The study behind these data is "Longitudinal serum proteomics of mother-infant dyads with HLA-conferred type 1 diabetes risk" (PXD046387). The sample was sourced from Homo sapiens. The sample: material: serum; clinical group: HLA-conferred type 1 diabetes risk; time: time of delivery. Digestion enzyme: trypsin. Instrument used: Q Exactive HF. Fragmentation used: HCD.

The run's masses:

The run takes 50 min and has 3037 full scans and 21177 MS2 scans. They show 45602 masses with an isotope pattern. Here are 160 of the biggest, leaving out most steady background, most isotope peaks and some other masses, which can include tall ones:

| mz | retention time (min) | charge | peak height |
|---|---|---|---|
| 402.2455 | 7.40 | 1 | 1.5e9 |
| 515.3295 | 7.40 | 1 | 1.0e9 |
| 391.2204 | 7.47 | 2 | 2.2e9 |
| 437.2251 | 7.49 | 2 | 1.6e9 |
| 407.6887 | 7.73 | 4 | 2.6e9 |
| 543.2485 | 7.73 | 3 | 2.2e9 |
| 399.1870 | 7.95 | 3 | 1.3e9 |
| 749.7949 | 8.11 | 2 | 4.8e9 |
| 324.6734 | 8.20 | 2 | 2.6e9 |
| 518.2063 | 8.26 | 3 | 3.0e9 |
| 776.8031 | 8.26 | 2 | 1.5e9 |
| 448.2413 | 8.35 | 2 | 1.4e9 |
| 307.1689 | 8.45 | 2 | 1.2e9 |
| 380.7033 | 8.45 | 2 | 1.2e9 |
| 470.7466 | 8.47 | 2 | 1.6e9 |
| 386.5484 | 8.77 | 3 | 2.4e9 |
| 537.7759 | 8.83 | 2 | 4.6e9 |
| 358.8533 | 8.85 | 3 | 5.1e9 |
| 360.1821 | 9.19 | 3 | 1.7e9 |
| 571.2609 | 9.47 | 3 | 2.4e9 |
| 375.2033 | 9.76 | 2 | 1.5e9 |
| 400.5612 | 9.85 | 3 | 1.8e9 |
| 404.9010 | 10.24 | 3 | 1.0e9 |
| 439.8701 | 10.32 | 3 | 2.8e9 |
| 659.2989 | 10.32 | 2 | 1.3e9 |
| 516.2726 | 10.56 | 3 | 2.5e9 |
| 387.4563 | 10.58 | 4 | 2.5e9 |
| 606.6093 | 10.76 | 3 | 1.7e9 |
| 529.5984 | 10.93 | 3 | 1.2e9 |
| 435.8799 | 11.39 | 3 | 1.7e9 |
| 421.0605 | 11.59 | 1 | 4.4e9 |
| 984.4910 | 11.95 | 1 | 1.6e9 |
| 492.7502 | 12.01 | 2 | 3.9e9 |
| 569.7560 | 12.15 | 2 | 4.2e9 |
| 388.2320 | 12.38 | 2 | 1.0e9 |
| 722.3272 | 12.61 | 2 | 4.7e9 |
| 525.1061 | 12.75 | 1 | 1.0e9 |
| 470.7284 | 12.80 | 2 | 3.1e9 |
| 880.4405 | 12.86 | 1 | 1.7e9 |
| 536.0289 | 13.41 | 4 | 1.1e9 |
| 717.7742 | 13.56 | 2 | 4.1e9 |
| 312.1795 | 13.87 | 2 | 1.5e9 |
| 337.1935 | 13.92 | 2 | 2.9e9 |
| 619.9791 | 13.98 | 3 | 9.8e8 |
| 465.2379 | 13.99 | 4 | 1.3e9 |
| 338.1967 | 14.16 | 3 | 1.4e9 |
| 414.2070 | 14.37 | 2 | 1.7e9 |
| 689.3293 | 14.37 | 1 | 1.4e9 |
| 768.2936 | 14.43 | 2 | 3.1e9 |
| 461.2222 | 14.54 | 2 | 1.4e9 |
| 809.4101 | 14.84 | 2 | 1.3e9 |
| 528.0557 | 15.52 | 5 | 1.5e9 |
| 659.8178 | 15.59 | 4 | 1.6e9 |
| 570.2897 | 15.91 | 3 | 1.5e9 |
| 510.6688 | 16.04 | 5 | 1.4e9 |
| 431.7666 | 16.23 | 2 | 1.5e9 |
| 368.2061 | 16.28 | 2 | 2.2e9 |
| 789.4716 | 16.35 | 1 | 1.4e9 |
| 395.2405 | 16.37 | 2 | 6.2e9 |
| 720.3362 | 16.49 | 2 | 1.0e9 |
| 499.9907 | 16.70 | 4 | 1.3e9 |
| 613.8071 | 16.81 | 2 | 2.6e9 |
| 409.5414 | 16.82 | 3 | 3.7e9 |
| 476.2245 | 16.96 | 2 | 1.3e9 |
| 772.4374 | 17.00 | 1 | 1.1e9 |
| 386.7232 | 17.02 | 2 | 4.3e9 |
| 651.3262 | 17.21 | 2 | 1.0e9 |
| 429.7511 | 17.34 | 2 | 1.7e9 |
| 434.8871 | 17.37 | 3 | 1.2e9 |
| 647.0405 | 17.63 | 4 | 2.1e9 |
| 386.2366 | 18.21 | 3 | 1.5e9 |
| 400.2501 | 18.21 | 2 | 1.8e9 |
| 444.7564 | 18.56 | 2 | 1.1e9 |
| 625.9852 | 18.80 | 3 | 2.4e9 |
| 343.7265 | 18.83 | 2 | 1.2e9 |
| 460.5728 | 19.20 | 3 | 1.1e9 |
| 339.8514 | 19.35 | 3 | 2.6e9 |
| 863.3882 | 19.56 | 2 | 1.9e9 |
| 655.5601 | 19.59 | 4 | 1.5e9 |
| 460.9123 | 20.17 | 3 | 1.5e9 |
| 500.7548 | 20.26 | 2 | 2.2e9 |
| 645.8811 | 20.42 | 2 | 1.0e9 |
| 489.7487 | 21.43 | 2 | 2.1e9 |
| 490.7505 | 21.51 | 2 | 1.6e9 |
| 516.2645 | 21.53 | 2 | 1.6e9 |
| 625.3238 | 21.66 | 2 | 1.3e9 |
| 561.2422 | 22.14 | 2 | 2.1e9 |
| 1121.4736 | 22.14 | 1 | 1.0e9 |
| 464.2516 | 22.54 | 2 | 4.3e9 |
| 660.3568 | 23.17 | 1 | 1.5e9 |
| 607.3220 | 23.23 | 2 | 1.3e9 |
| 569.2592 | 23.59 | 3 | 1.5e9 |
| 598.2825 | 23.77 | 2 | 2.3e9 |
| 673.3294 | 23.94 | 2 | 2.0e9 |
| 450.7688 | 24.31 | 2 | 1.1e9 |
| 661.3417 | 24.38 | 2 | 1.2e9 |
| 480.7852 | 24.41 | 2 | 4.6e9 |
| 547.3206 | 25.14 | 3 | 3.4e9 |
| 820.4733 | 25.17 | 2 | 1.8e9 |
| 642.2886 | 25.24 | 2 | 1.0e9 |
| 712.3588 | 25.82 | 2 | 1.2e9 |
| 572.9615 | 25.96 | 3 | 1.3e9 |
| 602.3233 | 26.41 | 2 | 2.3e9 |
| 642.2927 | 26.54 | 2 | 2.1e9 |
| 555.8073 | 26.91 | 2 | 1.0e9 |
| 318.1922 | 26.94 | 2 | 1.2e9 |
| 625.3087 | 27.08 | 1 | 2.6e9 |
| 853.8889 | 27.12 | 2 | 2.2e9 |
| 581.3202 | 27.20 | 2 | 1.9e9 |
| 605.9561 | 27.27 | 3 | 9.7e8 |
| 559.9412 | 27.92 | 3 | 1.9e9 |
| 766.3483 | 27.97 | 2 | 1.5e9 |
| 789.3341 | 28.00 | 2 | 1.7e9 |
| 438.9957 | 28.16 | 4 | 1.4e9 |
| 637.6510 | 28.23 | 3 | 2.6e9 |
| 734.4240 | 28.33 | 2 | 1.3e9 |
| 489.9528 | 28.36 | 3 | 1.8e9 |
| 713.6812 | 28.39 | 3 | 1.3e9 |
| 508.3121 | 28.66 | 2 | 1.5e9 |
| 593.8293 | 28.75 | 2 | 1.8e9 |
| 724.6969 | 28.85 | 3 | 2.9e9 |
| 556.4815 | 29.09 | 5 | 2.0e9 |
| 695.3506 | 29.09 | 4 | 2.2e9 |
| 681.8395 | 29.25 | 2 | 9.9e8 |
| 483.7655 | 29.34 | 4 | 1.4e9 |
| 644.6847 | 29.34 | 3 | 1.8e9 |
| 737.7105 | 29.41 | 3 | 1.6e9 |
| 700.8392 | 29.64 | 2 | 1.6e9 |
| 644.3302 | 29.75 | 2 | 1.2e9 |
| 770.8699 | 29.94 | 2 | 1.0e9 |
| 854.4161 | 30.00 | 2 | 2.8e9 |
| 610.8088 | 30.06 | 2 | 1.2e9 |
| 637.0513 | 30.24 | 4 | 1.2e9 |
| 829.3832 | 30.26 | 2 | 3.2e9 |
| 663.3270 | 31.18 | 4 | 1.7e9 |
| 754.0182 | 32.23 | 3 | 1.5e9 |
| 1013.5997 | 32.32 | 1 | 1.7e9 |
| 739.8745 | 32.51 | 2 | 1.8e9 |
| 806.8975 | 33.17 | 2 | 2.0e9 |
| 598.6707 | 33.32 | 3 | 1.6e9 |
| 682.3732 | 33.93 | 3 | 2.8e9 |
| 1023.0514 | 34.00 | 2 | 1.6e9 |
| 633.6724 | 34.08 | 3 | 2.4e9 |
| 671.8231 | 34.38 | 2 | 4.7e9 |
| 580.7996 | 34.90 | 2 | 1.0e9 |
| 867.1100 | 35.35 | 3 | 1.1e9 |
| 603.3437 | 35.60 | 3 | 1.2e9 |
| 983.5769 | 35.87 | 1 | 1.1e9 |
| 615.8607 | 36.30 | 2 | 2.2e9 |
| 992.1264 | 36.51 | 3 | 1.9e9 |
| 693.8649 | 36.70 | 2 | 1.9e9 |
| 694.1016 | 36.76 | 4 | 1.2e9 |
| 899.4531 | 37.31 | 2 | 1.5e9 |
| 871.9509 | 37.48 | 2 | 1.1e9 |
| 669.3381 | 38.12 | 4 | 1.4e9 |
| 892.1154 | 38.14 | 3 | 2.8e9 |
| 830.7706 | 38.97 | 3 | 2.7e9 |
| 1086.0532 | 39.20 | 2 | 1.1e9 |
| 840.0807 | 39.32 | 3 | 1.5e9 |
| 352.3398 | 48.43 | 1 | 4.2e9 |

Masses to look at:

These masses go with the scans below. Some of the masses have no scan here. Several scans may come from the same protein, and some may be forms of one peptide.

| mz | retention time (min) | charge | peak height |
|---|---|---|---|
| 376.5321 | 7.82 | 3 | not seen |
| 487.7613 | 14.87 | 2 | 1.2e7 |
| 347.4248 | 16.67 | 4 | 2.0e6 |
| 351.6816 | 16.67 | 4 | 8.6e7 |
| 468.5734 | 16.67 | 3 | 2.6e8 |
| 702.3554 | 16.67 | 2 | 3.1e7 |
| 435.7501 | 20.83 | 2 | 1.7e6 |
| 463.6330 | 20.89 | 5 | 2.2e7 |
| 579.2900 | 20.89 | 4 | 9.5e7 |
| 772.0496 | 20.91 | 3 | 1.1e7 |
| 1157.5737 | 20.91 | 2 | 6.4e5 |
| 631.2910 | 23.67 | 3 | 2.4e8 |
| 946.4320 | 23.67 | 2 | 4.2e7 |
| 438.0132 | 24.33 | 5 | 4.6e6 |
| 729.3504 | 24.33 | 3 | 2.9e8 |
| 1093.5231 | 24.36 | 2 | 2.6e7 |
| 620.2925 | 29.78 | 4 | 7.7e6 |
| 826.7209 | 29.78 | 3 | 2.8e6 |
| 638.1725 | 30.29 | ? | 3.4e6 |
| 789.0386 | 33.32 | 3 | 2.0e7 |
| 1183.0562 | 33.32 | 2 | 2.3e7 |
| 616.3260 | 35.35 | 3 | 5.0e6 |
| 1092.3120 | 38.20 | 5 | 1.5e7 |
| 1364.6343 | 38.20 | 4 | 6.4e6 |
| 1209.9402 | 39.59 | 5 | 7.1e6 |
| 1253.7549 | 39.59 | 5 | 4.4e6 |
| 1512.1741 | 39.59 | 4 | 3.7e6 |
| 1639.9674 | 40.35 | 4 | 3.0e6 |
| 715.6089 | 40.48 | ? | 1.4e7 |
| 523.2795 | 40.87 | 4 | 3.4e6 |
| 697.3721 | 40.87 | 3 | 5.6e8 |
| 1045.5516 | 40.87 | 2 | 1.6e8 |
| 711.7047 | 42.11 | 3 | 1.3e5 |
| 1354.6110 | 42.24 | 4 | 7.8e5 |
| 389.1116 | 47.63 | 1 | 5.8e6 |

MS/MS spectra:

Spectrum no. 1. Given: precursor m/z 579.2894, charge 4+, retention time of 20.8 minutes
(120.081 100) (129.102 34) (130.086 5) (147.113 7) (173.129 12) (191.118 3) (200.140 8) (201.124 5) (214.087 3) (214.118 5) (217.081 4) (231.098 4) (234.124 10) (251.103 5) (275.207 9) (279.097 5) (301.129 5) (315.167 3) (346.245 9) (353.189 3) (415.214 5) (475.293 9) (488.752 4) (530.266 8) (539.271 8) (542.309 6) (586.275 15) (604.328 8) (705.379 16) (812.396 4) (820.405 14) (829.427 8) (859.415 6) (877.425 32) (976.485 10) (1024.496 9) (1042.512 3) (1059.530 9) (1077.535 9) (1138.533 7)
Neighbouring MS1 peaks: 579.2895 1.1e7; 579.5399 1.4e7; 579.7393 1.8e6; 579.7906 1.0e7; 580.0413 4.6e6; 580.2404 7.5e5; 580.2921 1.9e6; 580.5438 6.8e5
Best match: KLYHSEAFTVNFGDTEEAKK (prob. 99%)
Protein: Alpha-1-antitrypsin (SERPINA1, P01009)
Marked peaks:
(120.081 100)(immonium F) (129.102 34)(y1-H2O) (130.086 5)(y1-NH3) (147.113 7)(y1) (173.129 12)(TV-CO internal) (191.118 3)(?) (200.140 8)(AK internal) (201.124 5)(TV internal) (214.087 3)(?) (214.118 5)(VN internal) (217.081 4)(SE internal) (231.098 4)(TE internal) (234.124 10)(?) (251.103 5)(?) (275.207 9)(y2) (279.097 5)(?) (301.129 5)(YH internal) (315.167 3)(TVN internal) (346.245 9)(y3) (353.189 3)(y6^2) (415.214 5)(b7^2) (475.293 9)(y4) (488.752 4)(b8^2) (530.266 8)(b9-H2O^2) (539.271 8)(b9^2) (542.309 6)(b4) (586.275 15)(?) (604.328 8)(y5) (705.379 16)(y6) (812.396 4)(b7-NH3) (820.405 14)(y7) (829.427 8)(b7) (859.415 6)(y8-H2O) (877.425 32)(y8) (976.485 10)(b8) (1024.496 9)(y9) (1042.512 3)(?) (1059.530 9)(b9-H2O) (1077.535 9)(b9) (1138.533 7)(y10)

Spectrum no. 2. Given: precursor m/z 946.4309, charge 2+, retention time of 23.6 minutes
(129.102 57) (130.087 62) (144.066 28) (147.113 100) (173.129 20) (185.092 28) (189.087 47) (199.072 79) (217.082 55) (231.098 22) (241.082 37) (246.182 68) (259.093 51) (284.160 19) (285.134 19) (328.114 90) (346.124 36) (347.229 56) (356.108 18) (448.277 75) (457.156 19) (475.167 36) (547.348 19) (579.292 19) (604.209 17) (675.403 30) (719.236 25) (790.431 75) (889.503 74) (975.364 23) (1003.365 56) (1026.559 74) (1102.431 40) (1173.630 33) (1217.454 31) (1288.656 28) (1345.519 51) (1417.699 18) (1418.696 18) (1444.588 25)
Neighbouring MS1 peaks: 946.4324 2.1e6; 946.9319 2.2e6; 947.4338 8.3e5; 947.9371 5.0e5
Best match: DTEEEDFHVDQVTTVK (prob. 99%)
Protein: Alpha-1-antitrypsin (SERPINA1, P01009)
Marked peaks:
(129.102 57)(y1-H2O) (130.087 62)(y1-NH3) (144.066 28)(?) (147.113 100)(y1) (173.129 20)(?) (185.092 28)(?) (189.087 47)(a2) (199.072 79)(b2-H2O) (217.082 55)(b2) (231.098 22)(TE internal) (241.082 37)(EE-H2O internal) (246.182 68)(y2) (259.093 51)(EE internal) (284.160 19)(?) (285.134 19)(FH internal) (328.114 90)(b3-H2O) (346.124 36)(b3) (347.229 56)(y3) (356.108 18)(?) (448.277 75)(y4) (457.156 19)(b4-H2O) (475.167 36)(b4) (547.348 19)(y5) (579.292 19)(?) (604.209 17)(b5) (675.403 30)(y6) (719.236 25)(b6) (790.431 75)(y7) (889.503 74)(y8) (975.364 23)(a8) (1003.365 56)(b8) (1026.559 74)(y9) (1102.431 40)(b9) (1173.630 33)(y10) (1217.454 31)(b10) (1288.656 28)(y11) (1345.519 51)(b11) (1417.699 18)(y12) (1418.696 18)(y12+i) (1444.588 25)(b12)

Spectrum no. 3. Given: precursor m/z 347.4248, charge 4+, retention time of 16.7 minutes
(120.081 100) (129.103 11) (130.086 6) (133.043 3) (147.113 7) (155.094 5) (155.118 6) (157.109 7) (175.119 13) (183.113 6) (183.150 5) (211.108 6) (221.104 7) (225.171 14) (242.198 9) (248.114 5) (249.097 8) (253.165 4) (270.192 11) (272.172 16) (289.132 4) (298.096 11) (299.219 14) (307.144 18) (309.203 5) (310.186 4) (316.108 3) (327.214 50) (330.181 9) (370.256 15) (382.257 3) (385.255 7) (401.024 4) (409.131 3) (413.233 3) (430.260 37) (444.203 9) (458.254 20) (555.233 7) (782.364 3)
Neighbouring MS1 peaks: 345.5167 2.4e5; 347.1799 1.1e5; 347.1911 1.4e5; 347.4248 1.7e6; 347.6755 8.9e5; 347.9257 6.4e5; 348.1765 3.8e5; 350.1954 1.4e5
Best match: RLGMFN(-nh3)IQHC(cam)K (prob. 50%); or RLGMFNIQ(-nh3)HC(cam)K (prob. 25%)
The doubt is over which residue is modified.
Protein: Alpha-1-antitrypsin (SERPINA1, P01009), if the peptide is right
Marked peaks (top candidate):
(120.081 100)(immonium F) (129.103 11)(y1-H2O) (130.086 6)(y1-NH3) (133.043 3)(immonium C(cam)) (147.113 7)(y1) (155.094 5)(?) (155.118 6)(?) (157.109 7)(?) (175.119 13)(?) (183.113 6)(N(-nh3)I-CO internal) (183.150 5)(?) (211.108 6)(N(-nh3)I internal) (221.104 7)(?) (225.171 14)(?) (242.198 9)(a2) (248.114 5)(?) (249.097 8)(?) (253.165 4)(b2-NH3) (270.192 11)(b2) (272.172 16)(?) (289.132 4)(y2-H2O) (298.096 11)(HC(cam) internal) (299.219 14)(a3) (307.144 18)(y2) (309.203 5)(b3-H2O) (310.186 4)(b3-NH3) (316.108 3)(?) (327.214 50)(b3) (330.181 9)(?) (370.256 15)(?) (382.257 3)(?) (385.255 7)(?) (401.024 4)(?) (409.131 3)(?) (413.233 3)(?) (430.260 37)(a4) (444.203 9)(y3) (458.254 20)(b4) (555.233 7)(y4-NH3) (782.364 3)(y6)

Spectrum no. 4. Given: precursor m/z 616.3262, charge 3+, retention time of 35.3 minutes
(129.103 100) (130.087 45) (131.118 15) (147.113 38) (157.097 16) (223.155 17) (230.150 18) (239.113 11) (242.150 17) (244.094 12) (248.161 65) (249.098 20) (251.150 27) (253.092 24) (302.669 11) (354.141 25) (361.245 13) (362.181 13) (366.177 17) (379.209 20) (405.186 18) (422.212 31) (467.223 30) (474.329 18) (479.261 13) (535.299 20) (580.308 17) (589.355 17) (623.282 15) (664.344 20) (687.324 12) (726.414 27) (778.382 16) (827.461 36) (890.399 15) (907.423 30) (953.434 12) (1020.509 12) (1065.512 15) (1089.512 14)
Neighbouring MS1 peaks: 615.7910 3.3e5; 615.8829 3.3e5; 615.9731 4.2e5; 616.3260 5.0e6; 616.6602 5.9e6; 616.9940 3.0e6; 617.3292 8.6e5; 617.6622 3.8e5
Best match: (carb)-LQHLENELTHDIITK (prob. 80%)
Protein: Alpha-1-antitrypsin (SERPINA1, P01009), if the peptide is right
Marked peaks:
(129.103 100)(a1) (130.087 45)(y1-NH3) (131.118 15)(?) (147.113 38)(y1) (157.097 16)(b1) (223.155 17)(HL-CO internal) (230.150 18)(y2-H2O) (239.113 11)(TH internal) (242.150 17)(?) (244.094 12)(EN internal) (248.161 65)(y2) (249.098 20)(?) (251.150 27)(HL internal) (253.092 24)(HD internal) (302.669 11)(?) (354.141 25)(THD internal) (361.245 13)(y3) (362.181 13)(?) (366.177 17)(HDI internal) (379.209 20)(QHL internal) (405.186 18)(b3-NH3) (422.212 31)(b3) (467.223 30)(LTHD internal) (474.329 18)(y4) (479.261 13)(HDII internal) (535.299 20)(b4) (580.308 17)(?) (589.355 17)(y5) (623.282 15)(?) (664.344 20)(b5) (687.324 12)(b11^2) (726.414 27)(y6) (778.382 16)(b6) (827.461 36)(y7) (890.399 15)(b7-NH3) (907.423 30)(b7) (953.434 12)(?) (1020.509 12)(b8) (1065.512 15)(?) (1089.512 14)(?)

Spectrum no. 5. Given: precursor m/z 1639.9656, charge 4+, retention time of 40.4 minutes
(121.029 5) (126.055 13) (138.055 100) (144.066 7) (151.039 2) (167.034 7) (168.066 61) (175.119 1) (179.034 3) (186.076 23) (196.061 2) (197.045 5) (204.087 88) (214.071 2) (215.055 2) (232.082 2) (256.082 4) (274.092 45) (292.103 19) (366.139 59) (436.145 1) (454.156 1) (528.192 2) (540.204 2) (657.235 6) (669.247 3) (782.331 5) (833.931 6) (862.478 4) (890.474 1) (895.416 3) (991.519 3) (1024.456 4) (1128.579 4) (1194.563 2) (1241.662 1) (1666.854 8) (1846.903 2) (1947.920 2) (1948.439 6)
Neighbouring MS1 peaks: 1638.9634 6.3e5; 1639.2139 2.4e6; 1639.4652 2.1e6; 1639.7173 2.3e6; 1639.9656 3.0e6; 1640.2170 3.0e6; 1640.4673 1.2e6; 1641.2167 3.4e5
Best match: no peptide assigned

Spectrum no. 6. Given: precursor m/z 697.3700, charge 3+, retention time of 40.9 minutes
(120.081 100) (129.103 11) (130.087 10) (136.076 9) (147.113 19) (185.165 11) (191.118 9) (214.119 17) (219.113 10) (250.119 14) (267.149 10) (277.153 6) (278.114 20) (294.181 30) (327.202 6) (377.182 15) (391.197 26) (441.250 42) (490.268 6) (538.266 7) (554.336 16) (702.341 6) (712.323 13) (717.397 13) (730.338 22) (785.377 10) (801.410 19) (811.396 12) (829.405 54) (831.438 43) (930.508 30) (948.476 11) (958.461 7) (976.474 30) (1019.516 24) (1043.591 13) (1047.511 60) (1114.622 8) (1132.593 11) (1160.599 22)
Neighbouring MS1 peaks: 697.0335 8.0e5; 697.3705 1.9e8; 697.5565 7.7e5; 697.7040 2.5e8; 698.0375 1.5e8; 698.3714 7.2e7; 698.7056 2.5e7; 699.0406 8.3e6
Best match: ELDRDTVFALVNYIFFK (prob. 99%)
Protein: Alpha-1-antitrypsin (SERPINA1, P01009)
Marked peaks:
(120.081 100)(immonium F) (129.103 11)(y1-H2O) (130.087 10)(y1-NH3) (136.076 9)(immonium Y) (147.113 19)(y1) (185.165 11)(?) (191.118 9)(FA-CO internal) (214.119 17)(VN internal) (219.113 10)(FA internal) (250.119 14)(NY-CO internal) (267.149 10)(?) (277.153 6)(y2-NH3) (278.114 20)(NY internal) (294.181 30)(y2) (327.202 6)(LVN internal) (377.182 15)(VNY internal) (391.197 26)(NYI internal) (441.250 42)(y3) (490.268 6)(LVNY internal) (538.266 7)(NYIF internal) (554.336 16)(y4) (702.341 6)(a6) (712.323 13)(b6-H2O) (717.397 13)(y5) (730.338 22)(b6) (785.377 10)(?) (801.410 19)(a7) (811.396 12)(b7-H2O) (829.405 54)(b7) (831.438 43)(y6) (930.508 30)(y7) (948.476 11)(a8) (958.461 7)(b8-H2O) (976.474 30)(b8) (1019.516 24)(a9) (1043.591 13)(y8) (1047.511 60)(b9) (1114.622 8)(y9) (1132.593 11)(a10) (1160.599 22)(b10)

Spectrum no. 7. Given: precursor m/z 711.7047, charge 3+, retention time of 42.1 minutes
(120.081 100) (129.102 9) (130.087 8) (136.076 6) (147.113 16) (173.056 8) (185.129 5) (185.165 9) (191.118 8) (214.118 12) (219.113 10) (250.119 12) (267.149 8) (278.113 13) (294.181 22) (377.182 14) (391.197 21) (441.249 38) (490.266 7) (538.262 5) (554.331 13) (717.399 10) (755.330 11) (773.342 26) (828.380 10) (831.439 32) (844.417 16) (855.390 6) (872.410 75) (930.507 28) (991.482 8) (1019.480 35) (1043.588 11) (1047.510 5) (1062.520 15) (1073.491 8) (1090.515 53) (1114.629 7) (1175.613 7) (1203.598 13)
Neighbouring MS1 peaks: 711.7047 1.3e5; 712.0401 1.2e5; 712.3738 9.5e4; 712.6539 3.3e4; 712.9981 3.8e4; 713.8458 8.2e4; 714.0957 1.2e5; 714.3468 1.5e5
Compared with scan 6, the neutral mass is about 43.00 Da heavier. The peaks in common include scan 6's y2, y3, y4, y5, y6, y7, y8 and y9. Moved by the same mass: that scan's b6 to 773.342, b7 to 872.410, b8 to 1019.480, b9 to 1090.515, b10 to 1203.598.
Best match: (carb)-ELDRDTVFALVNYIFFK (prob. 85%)
Protein: Alpha-1-antitrypsin (SERPINA1, P01009)
Marked peaks:
(120.081 100)(immonium F) (129.102 9)(y1-H2O) (130.087 8)(y1-NH3) (136.076 6)(immonium Y) (147.113 16)(y1) (173.056 8)(b1) (185.129 5)(AL internal) (185.165 9)(?) (191.118 8)(FA-CO internal) (214.118 12)(VN internal) (219.113 10)(FA internal) (250.119 12)(NY-CO internal) (267.149 8)(?) (278.113 13)(NY internal) (294.181 22)(y2) (377.182 14)(VNY internal) (391.197 21)(NYI internal) (441.249 38)(y3) (490.266 7)(LVNY internal) (538.262 5)(NYIF internal) (554.331 13)(y4) (717.399 10)(y5) (755.330 11)(b6-H2O) (773.342 26)(b6) (828.380 10)(?) (831.439 32)(y6) (844.417 16)(a7) (855.390 6)(b7-NH3) (872.410 75)(b7) (930.507 28)(y7) (991.482 8)(a8) (1019.480 35)(b8) (1043.588 11)(y8) (1047.510 5)(?) (1062.520 15)(a9) (1073.491 8)(b9-NH3) (1090.515 53)(b9) (1114.629 7)(y9) (1175.613 7)(?) (1203.598 13)(b10)

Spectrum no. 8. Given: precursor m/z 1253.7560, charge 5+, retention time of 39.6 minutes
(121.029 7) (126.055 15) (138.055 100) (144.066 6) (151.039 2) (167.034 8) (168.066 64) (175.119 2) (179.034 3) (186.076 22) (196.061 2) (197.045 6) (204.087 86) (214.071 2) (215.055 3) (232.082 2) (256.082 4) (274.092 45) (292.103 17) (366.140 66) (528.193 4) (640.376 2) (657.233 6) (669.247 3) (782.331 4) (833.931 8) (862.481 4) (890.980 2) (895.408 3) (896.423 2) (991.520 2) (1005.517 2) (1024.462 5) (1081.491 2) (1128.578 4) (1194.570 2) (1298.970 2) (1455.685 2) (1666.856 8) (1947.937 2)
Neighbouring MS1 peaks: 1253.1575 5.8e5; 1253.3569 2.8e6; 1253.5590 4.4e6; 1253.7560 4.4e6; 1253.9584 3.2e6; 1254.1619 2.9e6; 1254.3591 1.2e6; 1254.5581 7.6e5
Best match: unidentified

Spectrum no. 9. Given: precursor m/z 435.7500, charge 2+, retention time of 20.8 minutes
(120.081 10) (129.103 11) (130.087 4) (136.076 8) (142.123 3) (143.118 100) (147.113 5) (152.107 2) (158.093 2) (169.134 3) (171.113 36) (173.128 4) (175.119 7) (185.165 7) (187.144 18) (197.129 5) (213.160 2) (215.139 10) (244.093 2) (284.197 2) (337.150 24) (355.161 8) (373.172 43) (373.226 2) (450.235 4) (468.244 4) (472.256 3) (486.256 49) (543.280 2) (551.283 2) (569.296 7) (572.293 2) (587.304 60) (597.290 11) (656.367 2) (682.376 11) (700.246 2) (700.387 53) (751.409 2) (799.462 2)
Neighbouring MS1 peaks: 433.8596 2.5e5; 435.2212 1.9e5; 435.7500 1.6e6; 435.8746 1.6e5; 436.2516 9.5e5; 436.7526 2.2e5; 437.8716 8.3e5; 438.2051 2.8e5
Best match: AVLTID(-h2o)EK (prob. 70%); or AVLTIDE(-h2o)K (prob. 20%)
The doubt is over which residue is modified.
Protein: Alpha-1-antitrypsin (SERPINA1, P01009) (or a close relative)
Marked peaks (top candidate):
(120.081 10)(?) (129.103 11)(y1-H2O) (130.087 4)(y1-NH3) (136.076 8)(?) (142.123 3)(?) (143.118 100)(a2) (147.113 5)(y1) (152.107 2)(?) (158.093 2)(?) (169.134 3)(?) (171.113 36)(b2) (173.128 4)(?) (175.119 7)(?) (185.165 7)(VL-CO internal) (187.144 18)(LT-CO internal) (197.129 5)(LT-H2O internal) (213.160 2)(VL internal) (215.139 10)(LT internal) (244.093 2)(?) (284.197 2)(b3) (337.150 24)(?) (355.161 8)(y3-H2O) (373.172 43)(y3) (373.226 2)(?) (450.235 4)(?) (468.244 4)(y4-H2O) (472.256 3)(?) (486.256 49)(y4) (543.280 2)(?) (551.283 2)(?) (569.296 7)(y5-H2O) (572.293 2)(?) (587.304 60)(y5) (597.290 11)(?) (656.367 2)(?) (682.376 11)(y6-H2O) (700.246 2)(?) (700.387 53)(y6) (751.409 2)(?) (799.462 2)(y7)

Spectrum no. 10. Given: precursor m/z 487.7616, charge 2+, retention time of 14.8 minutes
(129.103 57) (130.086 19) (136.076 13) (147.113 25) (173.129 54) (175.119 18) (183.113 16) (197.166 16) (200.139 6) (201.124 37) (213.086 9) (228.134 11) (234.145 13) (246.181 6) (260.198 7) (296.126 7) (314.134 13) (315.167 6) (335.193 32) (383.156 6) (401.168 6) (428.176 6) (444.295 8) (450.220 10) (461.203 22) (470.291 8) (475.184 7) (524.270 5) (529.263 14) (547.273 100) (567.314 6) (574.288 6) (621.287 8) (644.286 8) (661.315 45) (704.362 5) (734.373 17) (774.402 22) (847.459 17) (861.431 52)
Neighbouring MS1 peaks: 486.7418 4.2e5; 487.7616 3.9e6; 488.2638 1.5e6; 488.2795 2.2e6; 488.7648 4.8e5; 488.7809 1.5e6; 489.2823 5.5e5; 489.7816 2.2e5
Best match: LSISKN(-nh3)DSK (prob. 60%)
Protein: Immunoglobulin mu heavy chain (P0DOX6), if the peptide is right
Marked peaks:
(129.103 57)(y1-H2O) (130.086 19)(y1-NH3) (136.076 13)(?) (147.113 25)(y1) (173.129 54)(a2) (175.119 18)(?) (183.113 16)(b2-H2O) (197.166 16)(?) (200.139 6)(?) (201.124 37)(b2) (213.086 9)(?) (228.134 11)(?) (234.145 13)(y2) (246.181 6)(?) (260.198 7)(?) (296.126 7)(?) (314.134 13)(?) (315.167 6)(?) (335.193 32)(?) (383.156 6)(?) (401.168 6)(?) (428.176 6)(y4-H2O) (444.295 8)(?) (450.220 10)(?) (461.203 22)(?) (470.291 8)(?) (475.184 7)(?) (524.270 5)(?) (529.263 14)(?) (547.273 100)(?) (567.314 6)(?) (574.288 6)(y5) (621.287 8)(?) (644.286 8)(y6-NH3) (661.315 45)(y6) (704.362 5)(?) (734.373 17)(?) (774.402 22)(y7) (847.459 17)(?) (861.431 52)(y8)

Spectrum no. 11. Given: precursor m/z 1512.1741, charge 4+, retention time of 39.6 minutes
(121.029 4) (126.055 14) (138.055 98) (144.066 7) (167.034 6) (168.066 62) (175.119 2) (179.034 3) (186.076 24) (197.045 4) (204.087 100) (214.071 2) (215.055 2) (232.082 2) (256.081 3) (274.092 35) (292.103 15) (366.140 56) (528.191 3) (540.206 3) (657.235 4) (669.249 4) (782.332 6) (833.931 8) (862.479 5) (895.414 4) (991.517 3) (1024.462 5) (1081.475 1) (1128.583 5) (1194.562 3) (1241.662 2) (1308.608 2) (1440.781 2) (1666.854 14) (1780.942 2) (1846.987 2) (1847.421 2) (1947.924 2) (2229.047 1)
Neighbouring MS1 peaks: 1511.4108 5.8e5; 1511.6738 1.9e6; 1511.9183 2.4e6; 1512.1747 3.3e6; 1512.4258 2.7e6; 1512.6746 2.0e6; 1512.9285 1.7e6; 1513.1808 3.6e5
Best match: unassigned

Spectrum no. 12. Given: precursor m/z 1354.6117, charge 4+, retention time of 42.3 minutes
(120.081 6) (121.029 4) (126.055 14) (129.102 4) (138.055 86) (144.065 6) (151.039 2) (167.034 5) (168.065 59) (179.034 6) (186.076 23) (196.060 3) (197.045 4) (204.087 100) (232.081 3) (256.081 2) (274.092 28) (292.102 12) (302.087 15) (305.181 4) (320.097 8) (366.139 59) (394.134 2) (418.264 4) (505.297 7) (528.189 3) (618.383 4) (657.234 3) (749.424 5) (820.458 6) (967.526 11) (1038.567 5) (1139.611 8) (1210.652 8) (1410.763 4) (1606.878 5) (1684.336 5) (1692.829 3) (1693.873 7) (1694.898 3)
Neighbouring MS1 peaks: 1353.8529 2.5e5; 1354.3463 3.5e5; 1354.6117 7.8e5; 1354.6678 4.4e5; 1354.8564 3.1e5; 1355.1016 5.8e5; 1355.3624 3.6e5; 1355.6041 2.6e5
Best match: no peptide assigned

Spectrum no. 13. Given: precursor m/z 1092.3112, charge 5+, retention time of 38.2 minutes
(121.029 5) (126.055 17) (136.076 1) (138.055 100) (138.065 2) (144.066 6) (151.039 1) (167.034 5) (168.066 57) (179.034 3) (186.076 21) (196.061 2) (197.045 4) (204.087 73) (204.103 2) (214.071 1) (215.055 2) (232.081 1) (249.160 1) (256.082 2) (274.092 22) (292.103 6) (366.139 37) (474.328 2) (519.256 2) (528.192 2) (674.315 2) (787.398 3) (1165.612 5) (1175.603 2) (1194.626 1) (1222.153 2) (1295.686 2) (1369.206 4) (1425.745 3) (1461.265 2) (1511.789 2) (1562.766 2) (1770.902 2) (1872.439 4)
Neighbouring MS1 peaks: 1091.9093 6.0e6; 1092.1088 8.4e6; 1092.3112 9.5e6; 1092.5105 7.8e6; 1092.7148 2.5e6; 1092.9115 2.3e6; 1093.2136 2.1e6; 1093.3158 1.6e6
Best match: YLGNATAIFFLPDEGKLQHLENELTHDIITK, glycosylated (about 1915 Da of glycan, composition uncertain), taking the precursor as the M+2 isotope peak (prob. 90%)
Protein: Alpha-1-antitrypsin (SERPINA1, P01009)
Marked peaks:
(121.029 5)(?) (126.055 17)(?) (136.076 1)(immonium Y) (138.055 100)(HexNAc fragment) (138.065 2)(?) (144.066 6)(HexNAc fragment) (151.039 1)(?) (167.034 5)(?) (168.066 57)(HexNAc-2H2O) (179.034 3)(?) (186.076 21)(HexNAc-H2O) (196.061 2)(?) (197.045 4)(?) (204.087 73)(HexNAc) (204.103 2)(?) (214.071 1)(?) (215.055 2)(?) (232.081 1)(?) (249.160 1)(a2) (256.082 2)(?) (274.092 22)(?) (292.103 6)(?) (366.139 37)(HexHexNAc) (474.328 2)(y4) (519.256 2)(b5) (528.192 2)(Hex2HexNAc) (674.315 2)(b7-NH3) (787.398 3)(b8-NH3) (1165.612 5)(y20^2) (1175.603 2)(?) (1194.626 1)(b11-NH3) (1222.153 2)(y21^2) (1295.686 2)(y22^2) (1369.206 4)(y23^2) (1425.745 3)(y12) (1461.265 2)(y25^2) (1511.789 2)(y26^2) (1562.766 2)(?) (1770.902 2)(Y0^2) (1872.439 4)(Y1^2)

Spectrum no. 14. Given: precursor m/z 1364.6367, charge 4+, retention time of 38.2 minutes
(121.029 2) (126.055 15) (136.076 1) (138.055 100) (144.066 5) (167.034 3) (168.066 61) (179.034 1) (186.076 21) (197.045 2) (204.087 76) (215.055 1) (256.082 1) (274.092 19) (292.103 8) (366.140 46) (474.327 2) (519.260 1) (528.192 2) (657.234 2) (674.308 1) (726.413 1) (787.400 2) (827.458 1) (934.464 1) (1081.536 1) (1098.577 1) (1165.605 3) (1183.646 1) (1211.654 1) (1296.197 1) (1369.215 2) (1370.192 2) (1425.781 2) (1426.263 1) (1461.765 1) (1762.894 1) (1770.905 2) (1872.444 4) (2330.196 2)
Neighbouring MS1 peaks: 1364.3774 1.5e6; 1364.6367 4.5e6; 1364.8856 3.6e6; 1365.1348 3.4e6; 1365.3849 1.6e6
Best match: YLGN(HexNAc4Hex5NeuAc1)ATAIFFLPDEGKLQHLENELTHDIITK selected as M+1 (prob. 90%)
Protein: Alpha-1-antitrypsin (SERPINA1, P01009)
Marked peaks:
(121.029 2)(?) (126.055 15)(?) (136.076 1)(immonium Y) (138.055 100)(HexNAc fragment) (144.066 5)(HexNAc fragment) (167.034 3)(?) (168.066 61)(HexNAc-2H2O) (179.034 1)(?) (186.076 21)(HexNAc-H2O) (197.045 2)(?) (204.087 76)(HexNAc) (215.055 1)(?) (256.082 1)(?) (274.092 19)(NeuAc-H2O) (292.103 8)(NeuAc) (366.140 46)(HexHexNAc) (474.327 2)(y4) (519.260 1)(b5) (528.192 2)(Hex2HexNAc) (657.234 2)(HexHexNAcNeuAc) (674.308 1)(b7-NH3) (726.413 1)(y6) (787.400 2)(b8-NH3) (827.458 1)(y7) (934.464 1)(b9-NH3) (1081.536 1)(b10-NH3) (1098.577 1)(b10) (1165.605 3)(y20^2) (1183.646 1)(y10) (1211.654 1)(b11) (1296.197 1)(?) (1369.215 2)(y23^2) (1370.192 2)(?) (1425.781 2)(y12) (1426.263 1)(?) (1461.765 1)(?) (1762.894 1)(?) (1770.905 2)(Y0^2) (1872.444 4)(Y1^2) (2330.196 2)(y20)

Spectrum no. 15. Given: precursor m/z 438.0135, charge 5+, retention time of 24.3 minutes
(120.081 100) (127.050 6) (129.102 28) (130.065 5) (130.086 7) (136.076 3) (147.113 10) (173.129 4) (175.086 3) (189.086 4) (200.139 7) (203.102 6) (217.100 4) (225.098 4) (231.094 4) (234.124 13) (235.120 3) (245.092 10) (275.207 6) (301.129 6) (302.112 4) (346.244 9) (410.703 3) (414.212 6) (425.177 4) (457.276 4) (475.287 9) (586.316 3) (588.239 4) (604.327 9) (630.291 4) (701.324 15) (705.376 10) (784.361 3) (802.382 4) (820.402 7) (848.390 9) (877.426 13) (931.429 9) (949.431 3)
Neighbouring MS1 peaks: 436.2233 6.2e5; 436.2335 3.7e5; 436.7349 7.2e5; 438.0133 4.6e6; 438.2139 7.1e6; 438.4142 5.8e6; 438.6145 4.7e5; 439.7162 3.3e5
Relative to scan 1, the neutral mass is about 128.10 Da lighter. Shared peaks include that scan's y1, y2, y3, y4, y5, y6, y7 and y8. Moved by the same mass: scan 1's b4 to 414.212 (b3 here), b7 to 701.324 (b6 here), b8 to 848.390 (b7 here), b9 to 949.431 (b8 here).
Best match: LYHSEAFTVNFGDTEEAKK (prob. 99%)
Protein: Alpha-1-antitrypsin (SERPINA1, P01009)
Marked peaks:
(120.081 100)(immonium F) (127.050 6)(?) (129.102 28)(y1-H2O) (130.065 5)(?) (130.086 7)(y1-NH3) (136.076 3)(immonium Y) (147.113 10)(y1) (173.129 4)(?) (175.086 3)(?) (189.086 4)(?) (200.139 7)(AK internal) (203.102 6)(?) (217.100 4)(?) (225.098 4)(HS internal) (231.094 4)(?) (234.124 13)(?) (235.120 3)(?) (245.092 10)(?) (275.207 6)(y2) (301.129 6)(YH internal) (302.112 4)(?) (346.244 9)(y3) (410.703 3)(y7^2) (414.212 6)(b3) (425.177 4)(HSEA internal) (457.276 4)(y4-H2O) (475.287 9)(y4) (586.316 3)(y5-H2O) (588.239 4)(?) (604.327 9)(y5) (630.291 4)(b5) (701.324 15)(b6) (705.376 10)(y6) (784.361 3)(?) (802.382 4)(?) (820.402 7)(y7) (848.390 9)(b7) (877.426 13)(y8) (931.429 9)(b8-H2O) (949.431 3)(b8)

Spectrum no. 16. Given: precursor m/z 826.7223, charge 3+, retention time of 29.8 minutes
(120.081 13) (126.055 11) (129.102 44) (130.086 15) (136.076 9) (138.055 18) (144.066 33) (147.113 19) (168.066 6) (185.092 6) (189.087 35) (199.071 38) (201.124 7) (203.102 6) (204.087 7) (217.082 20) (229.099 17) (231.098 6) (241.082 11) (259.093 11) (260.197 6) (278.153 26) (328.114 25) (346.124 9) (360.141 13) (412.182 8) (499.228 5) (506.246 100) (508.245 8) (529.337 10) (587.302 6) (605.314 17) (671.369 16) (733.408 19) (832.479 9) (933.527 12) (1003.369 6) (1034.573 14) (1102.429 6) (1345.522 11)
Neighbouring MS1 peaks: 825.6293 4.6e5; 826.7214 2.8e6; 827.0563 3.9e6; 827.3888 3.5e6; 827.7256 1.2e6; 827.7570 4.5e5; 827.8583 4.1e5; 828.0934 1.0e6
Relative to scan 2, the neutral mass is about 586.30 Da heavier. Shared peaks include that scan's b2, b3, b8, b9, b11 and y1. Shifted by that mass: scan 2's y2 to 832.479 (y7 here), y3 to 933.527 (y8 here), y4 to 1034.573 (y9 here).
Best match: DTEEEDFHVDQVTTVKVPMMK (prob. 99%)
Protein: Alpha-1-antitrypsin (SERPINA1, P01009)
Marked peaks:
(120.081 13)(immonium F) (126.055 11)(?) (129.102 44)(y1-H2O) (130.086 15)(y1-NH3) (136.076 9)(?) (138.055 18)(?) (144.066 33)(?) (147.113 19)(y1) (168.066 6)(?) (185.092 6)(TT-H2O internal) (189.087 35)(a2) (199.071 38)(b2-H2O) (201.124 7)(VT internal) (203.102 6)(TT internal) (204.087 7)(?) (217.082 20)(b2) (229.099 17)(PM internal) (231.098 6)(TE internal) (241.082 11)(EE-H2O internal) (259.093 11)(EE internal) (260.197 6)(?) (278.153 26)(y2) (328.114 25)(b3-H2O) (346.124 9)(b3) (360.141 13)(TEE internal) (412.182 8)(?) (499.228 5)(DFHV internal) (506.246 100)(y4) (508.245 8)(?) (529.337 10)(?) (587.302 6)(?) (605.314 17)(y5) (671.369 16)(?) (733.408 19)(y6) (832.479 9)(y7) (933.527 12)(y8) (1003.369 6)(b8) (1034.573 14)(y9) (1102.429 6)(b9) (1345.522 11)(b11)

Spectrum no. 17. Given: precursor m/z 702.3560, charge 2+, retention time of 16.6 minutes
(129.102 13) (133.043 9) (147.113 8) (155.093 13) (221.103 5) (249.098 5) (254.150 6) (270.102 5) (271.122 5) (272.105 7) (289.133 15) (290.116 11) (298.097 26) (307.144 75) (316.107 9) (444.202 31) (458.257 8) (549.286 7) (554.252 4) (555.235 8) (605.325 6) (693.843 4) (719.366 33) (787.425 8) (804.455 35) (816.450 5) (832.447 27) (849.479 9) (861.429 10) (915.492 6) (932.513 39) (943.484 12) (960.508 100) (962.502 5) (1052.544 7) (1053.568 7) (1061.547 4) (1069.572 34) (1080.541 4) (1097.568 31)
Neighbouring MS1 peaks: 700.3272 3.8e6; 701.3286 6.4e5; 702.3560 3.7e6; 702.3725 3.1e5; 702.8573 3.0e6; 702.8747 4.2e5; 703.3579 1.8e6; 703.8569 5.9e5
Best match: RLGMFNIQHC(cam)K (prob. 99%)
Protein: Alpha-1-antitrypsin (SERPINA1, P01009)
Marked peaks:
(129.102 13)(y1-H2O) (133.043 9)(immonium C(cam)) (147.113 8)(y1) (155.093 13)(?) (221.103 5)(?) (249.098 5)(?) (254.150 6)(?) (270.102 5)(HC(cam)-CO internal) (271.122 5)(?) (272.105 7)(?) (289.133 15)(y2-H2O) (290.116 11)(y2-NH3) (298.097 26)(HC(cam) internal) (307.144 75)(y2) (316.107 9)(?) (444.202 31)(y3) (458.257 8)(b4) (549.286 7)(b9^2) (554.252 4)(y4-H2O) (555.235 8)(y4-NH3) (605.325 6)(b5) (693.843 4)(precursor-NH3^2) (719.366 33)(b6) (787.425 8)(?) (804.455 35)(a7) (816.450 5)(?) (832.447 27)(b7) (849.479 9)(?) (861.429 10)(?) (915.492 6)(?) (932.513 39)(a8) (943.484 12)(b8-NH3) (960.508 100)(b8) (962.502 5)(?) (1052.544 7)(?) (1053.568 7)(?) (1061.547 4)(?) (1069.572 34)(a9) (1080.541 4)(b9-NH3) (1097.568 31)(b9)

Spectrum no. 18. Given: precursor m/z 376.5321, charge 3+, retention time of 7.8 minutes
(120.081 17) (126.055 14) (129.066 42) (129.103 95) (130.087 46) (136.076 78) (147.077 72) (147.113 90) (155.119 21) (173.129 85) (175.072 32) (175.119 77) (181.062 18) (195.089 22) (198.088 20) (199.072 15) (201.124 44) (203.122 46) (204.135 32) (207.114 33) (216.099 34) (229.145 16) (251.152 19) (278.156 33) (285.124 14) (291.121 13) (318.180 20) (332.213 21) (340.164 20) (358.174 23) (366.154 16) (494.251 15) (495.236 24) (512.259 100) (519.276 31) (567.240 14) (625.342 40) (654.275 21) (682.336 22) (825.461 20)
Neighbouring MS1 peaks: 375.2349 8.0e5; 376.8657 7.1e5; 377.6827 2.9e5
Best match: QSSSLLEHAR (prob. 99%)
Protein: Zinc finger protein 275 (ZNF275, Q9NSD4)
Marked peaks:
(120.081 17)(?) (126.055 14)(?) (129.066 42)(?) (129.103 95)(?) (130.087 46)(?) (136.076 78)(?) (147.077 72)(?) (147.113 90)(?) (155.119 21)(?) (173.129 85)(?) (175.072 32)(?) (175.119 77)(y1) (181.062 18)(?) (195.089 22)(?) (198.088 20)(b2-H2O) (199.072 15)(b2-NH3) (201.124 44)(?) (203.122 46)(?) (204.135 32)(?) (207.114 33)(?) (216.099 34)(b2) (229.145 16)(?) (251.152 19)(?) (278.156 33)(?) (285.124 14)(b3-H2O) (291.121 13)(?) (318.180 20)(?) (332.213 21)(?) (340.164 20)(?) (358.174 23)(?) (366.154 16)(?) (494.251 15)(y4-H2O) (495.236 24)(y4-NH3) (512.259 100)(y4) (519.276 31)(?) (567.240 14)(?) (625.342 40)(y5) (654.275 21)(?) (682.336 22)(?) (825.461 20)(y7)

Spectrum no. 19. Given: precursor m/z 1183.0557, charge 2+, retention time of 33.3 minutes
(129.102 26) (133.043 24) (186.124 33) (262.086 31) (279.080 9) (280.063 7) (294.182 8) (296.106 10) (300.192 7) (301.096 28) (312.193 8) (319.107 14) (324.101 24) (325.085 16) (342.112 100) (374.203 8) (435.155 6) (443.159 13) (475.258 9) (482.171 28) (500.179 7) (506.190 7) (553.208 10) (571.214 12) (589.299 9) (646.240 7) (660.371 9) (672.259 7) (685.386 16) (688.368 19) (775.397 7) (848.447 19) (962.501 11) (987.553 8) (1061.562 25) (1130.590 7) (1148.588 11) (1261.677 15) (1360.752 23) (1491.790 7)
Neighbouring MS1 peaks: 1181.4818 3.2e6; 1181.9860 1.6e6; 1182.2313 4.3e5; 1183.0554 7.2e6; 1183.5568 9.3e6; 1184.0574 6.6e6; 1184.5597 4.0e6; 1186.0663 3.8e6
Best match: STGKPTLYNVSLVMSDTAGTC(cam)Y (prob. 99%)
Protein: Immunoglobulin mu heavy chain (P0DOX6)
Marked peaks:
(129.102 26)(?) (133.043 24)(immonium C(cam)) (186.124 33)(GK internal) (262.086 31)(TC(cam) internal) (279.080 9)(?) (280.063 7)(?) (294.182 8)(PTL-H2O internal) (296.106 10)(?) (300.192 7)(VSL internal) (301.096 28)(GTC(cam)-H2O internal) (312.193 8)(PTL internal) (319.107 14)(GTC(cam) internal) (324.101 24)(y2-H2O) (325.085 16)(?) (342.112 100)(y2) (374.203 8)(b4) (435.155 6)(MSDT internal) (443.159 13)(y3) (475.258 9)(PTLY internal) (482.171 28)(y4-H2O) (500.179 7)(y4) (506.190 7)(?) (553.208 10)(y5-H2O) (571.214 12)(y5) (589.299 9)(PTLYN internal) (646.240 7)(?) (660.371 9)(?) (672.259 7)(y6) (685.386 16)(b7) (688.368 19)(PTLYNV internal) (775.397 7)(?) (848.447 19)(b8) (962.501 11)(b9) (987.553 8)(?) (1061.562 25)(b10) (1130.590 7)(b11-H2O) (1148.588 11)(b11) (1261.677 15)(b12) (1360.752 23)(b13) (1491.790 7)(b14)

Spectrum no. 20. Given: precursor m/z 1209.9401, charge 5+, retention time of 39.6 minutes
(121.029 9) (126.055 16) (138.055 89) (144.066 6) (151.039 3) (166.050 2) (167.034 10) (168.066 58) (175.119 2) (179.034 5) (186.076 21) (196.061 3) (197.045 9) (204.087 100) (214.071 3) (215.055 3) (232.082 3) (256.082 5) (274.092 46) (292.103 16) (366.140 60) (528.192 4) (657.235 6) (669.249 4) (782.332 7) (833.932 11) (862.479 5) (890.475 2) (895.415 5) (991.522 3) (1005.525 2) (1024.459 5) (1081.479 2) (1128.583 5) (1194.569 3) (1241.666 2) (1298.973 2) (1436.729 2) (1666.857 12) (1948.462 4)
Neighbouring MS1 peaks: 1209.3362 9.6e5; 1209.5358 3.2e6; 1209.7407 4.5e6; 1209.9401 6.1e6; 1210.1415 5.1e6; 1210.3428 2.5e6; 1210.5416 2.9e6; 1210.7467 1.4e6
Best match: unknown

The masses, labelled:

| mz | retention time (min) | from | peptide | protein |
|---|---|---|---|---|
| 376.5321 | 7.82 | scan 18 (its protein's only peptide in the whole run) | QSSSLLEHAR | ZNF275 (rests on one peptide) |
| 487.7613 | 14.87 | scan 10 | LSISKN(-nh3)DSK (uncertain) | Immunoglobulin mu heavy chain (P0DOX6), if the peptide is right |
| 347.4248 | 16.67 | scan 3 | RLGMFN(-nh3)IQHC(cam)K (only a guess) | SERPINA1, if the peptide is right |
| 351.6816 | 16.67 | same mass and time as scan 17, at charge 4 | RLGMFNIQHC(cam)K | SERPINA1 |
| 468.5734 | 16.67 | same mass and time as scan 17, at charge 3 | RLGMFNIQHC(cam)K | SERPINA1 |
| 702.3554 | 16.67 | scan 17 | RLGMFNIQHC(cam)K | SERPINA1 |
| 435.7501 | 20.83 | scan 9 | AVLTID(-h2o)EK (site uncertain) | SERPINA1 (or a close relative) |
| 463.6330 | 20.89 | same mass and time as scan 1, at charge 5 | KLYHSEAFTVNFGDTEEAKK | SERPINA1 |
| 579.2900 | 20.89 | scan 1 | KLYHSEAFTVNFGDTEEAKK | SERPINA1 |
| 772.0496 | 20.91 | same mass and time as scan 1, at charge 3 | KLYHSEAFTVNFGDTEEAKK | SERPINA1 |
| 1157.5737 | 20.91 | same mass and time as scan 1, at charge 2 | KLYHSEAFTVNFGDTEEAKK | SERPINA1 |
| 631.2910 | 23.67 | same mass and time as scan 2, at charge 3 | DTEEEDFHVDQVTTVK | SERPINA1 |
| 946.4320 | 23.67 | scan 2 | DTEEEDFHVDQVTTVK | SERPINA1 |
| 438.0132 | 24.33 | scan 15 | LYHSEAFTVNFGDTEEAKK | SERPINA1 |
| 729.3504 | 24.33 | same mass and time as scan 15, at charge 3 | LYHSEAFTVNFGDTEEAKK | SERPINA1 |
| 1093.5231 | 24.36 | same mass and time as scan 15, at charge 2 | LYHSEAFTVNFGDTEEAKK | SERPINA1 |
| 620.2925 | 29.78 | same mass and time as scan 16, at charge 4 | DTEEEDFHVDQVTTVKVPMMK | SERPINA1 |
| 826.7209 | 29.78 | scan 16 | DTEEEDFHVDQVTTVKVPMMK | SERPINA1 |
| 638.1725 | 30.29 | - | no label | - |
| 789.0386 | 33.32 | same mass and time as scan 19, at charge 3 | STGKPTLYNVSLVMSDTAGTC(cam)Y | Immunoglobulin mu heavy chain (P0DOX6) |
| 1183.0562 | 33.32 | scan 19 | STGKPTLYNVSLVMSDTAGTC(cam)Y | Immunoglobulin mu heavy chain (P0DOX6) |
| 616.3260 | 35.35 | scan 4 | (carb)-LQHLENELTHDIITK (uncertain) | SERPINA1, if the peptide is right |
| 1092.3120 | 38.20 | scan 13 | YLGNATAIFFLPDEGKLQHLENELTHDIITK, glycosylated (about 1915 Da of glycan, composition uncertain), taking the precursor as the M+2 isotope peak | SERPINA1 |
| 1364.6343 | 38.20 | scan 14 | YLGN(HexNAc4Hex5NeuAc1)ATAIFFLPDEGKLQHLENELTHDIITK selected as M+1 | SERPINA1 |
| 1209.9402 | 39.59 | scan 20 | no label | - |
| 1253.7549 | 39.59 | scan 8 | no label | - |
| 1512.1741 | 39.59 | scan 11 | no label | - |
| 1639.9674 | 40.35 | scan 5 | no label | - |
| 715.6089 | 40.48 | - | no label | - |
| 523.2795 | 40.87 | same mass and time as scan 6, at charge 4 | ELDRDTVFALVNYIFFK | SERPINA1 |
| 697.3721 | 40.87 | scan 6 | ELDRDTVFALVNYIFFK | SERPINA1 |
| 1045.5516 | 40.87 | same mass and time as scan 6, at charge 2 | ELDRDTVFALVNYIFFK | SERPINA1 |
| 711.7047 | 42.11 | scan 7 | (carb)-ELDRDTVFALVNYIFFK | SERPINA1 |
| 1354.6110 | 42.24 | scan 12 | no label | - |
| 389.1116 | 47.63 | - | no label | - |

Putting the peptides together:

- Scans 1, 2, 6, 7, 9, 13, 14, 15, 16 and 17: 8 peptides of Alpha-1-antitrypsin (SERPINA1, P01009). These scans cover residues 160-179, 199-215, 226-257, 268-298 and 360-367 of its 418 residues. 1 of the peptides could also come from a close relative. Scans 3 and 4 may belong here too.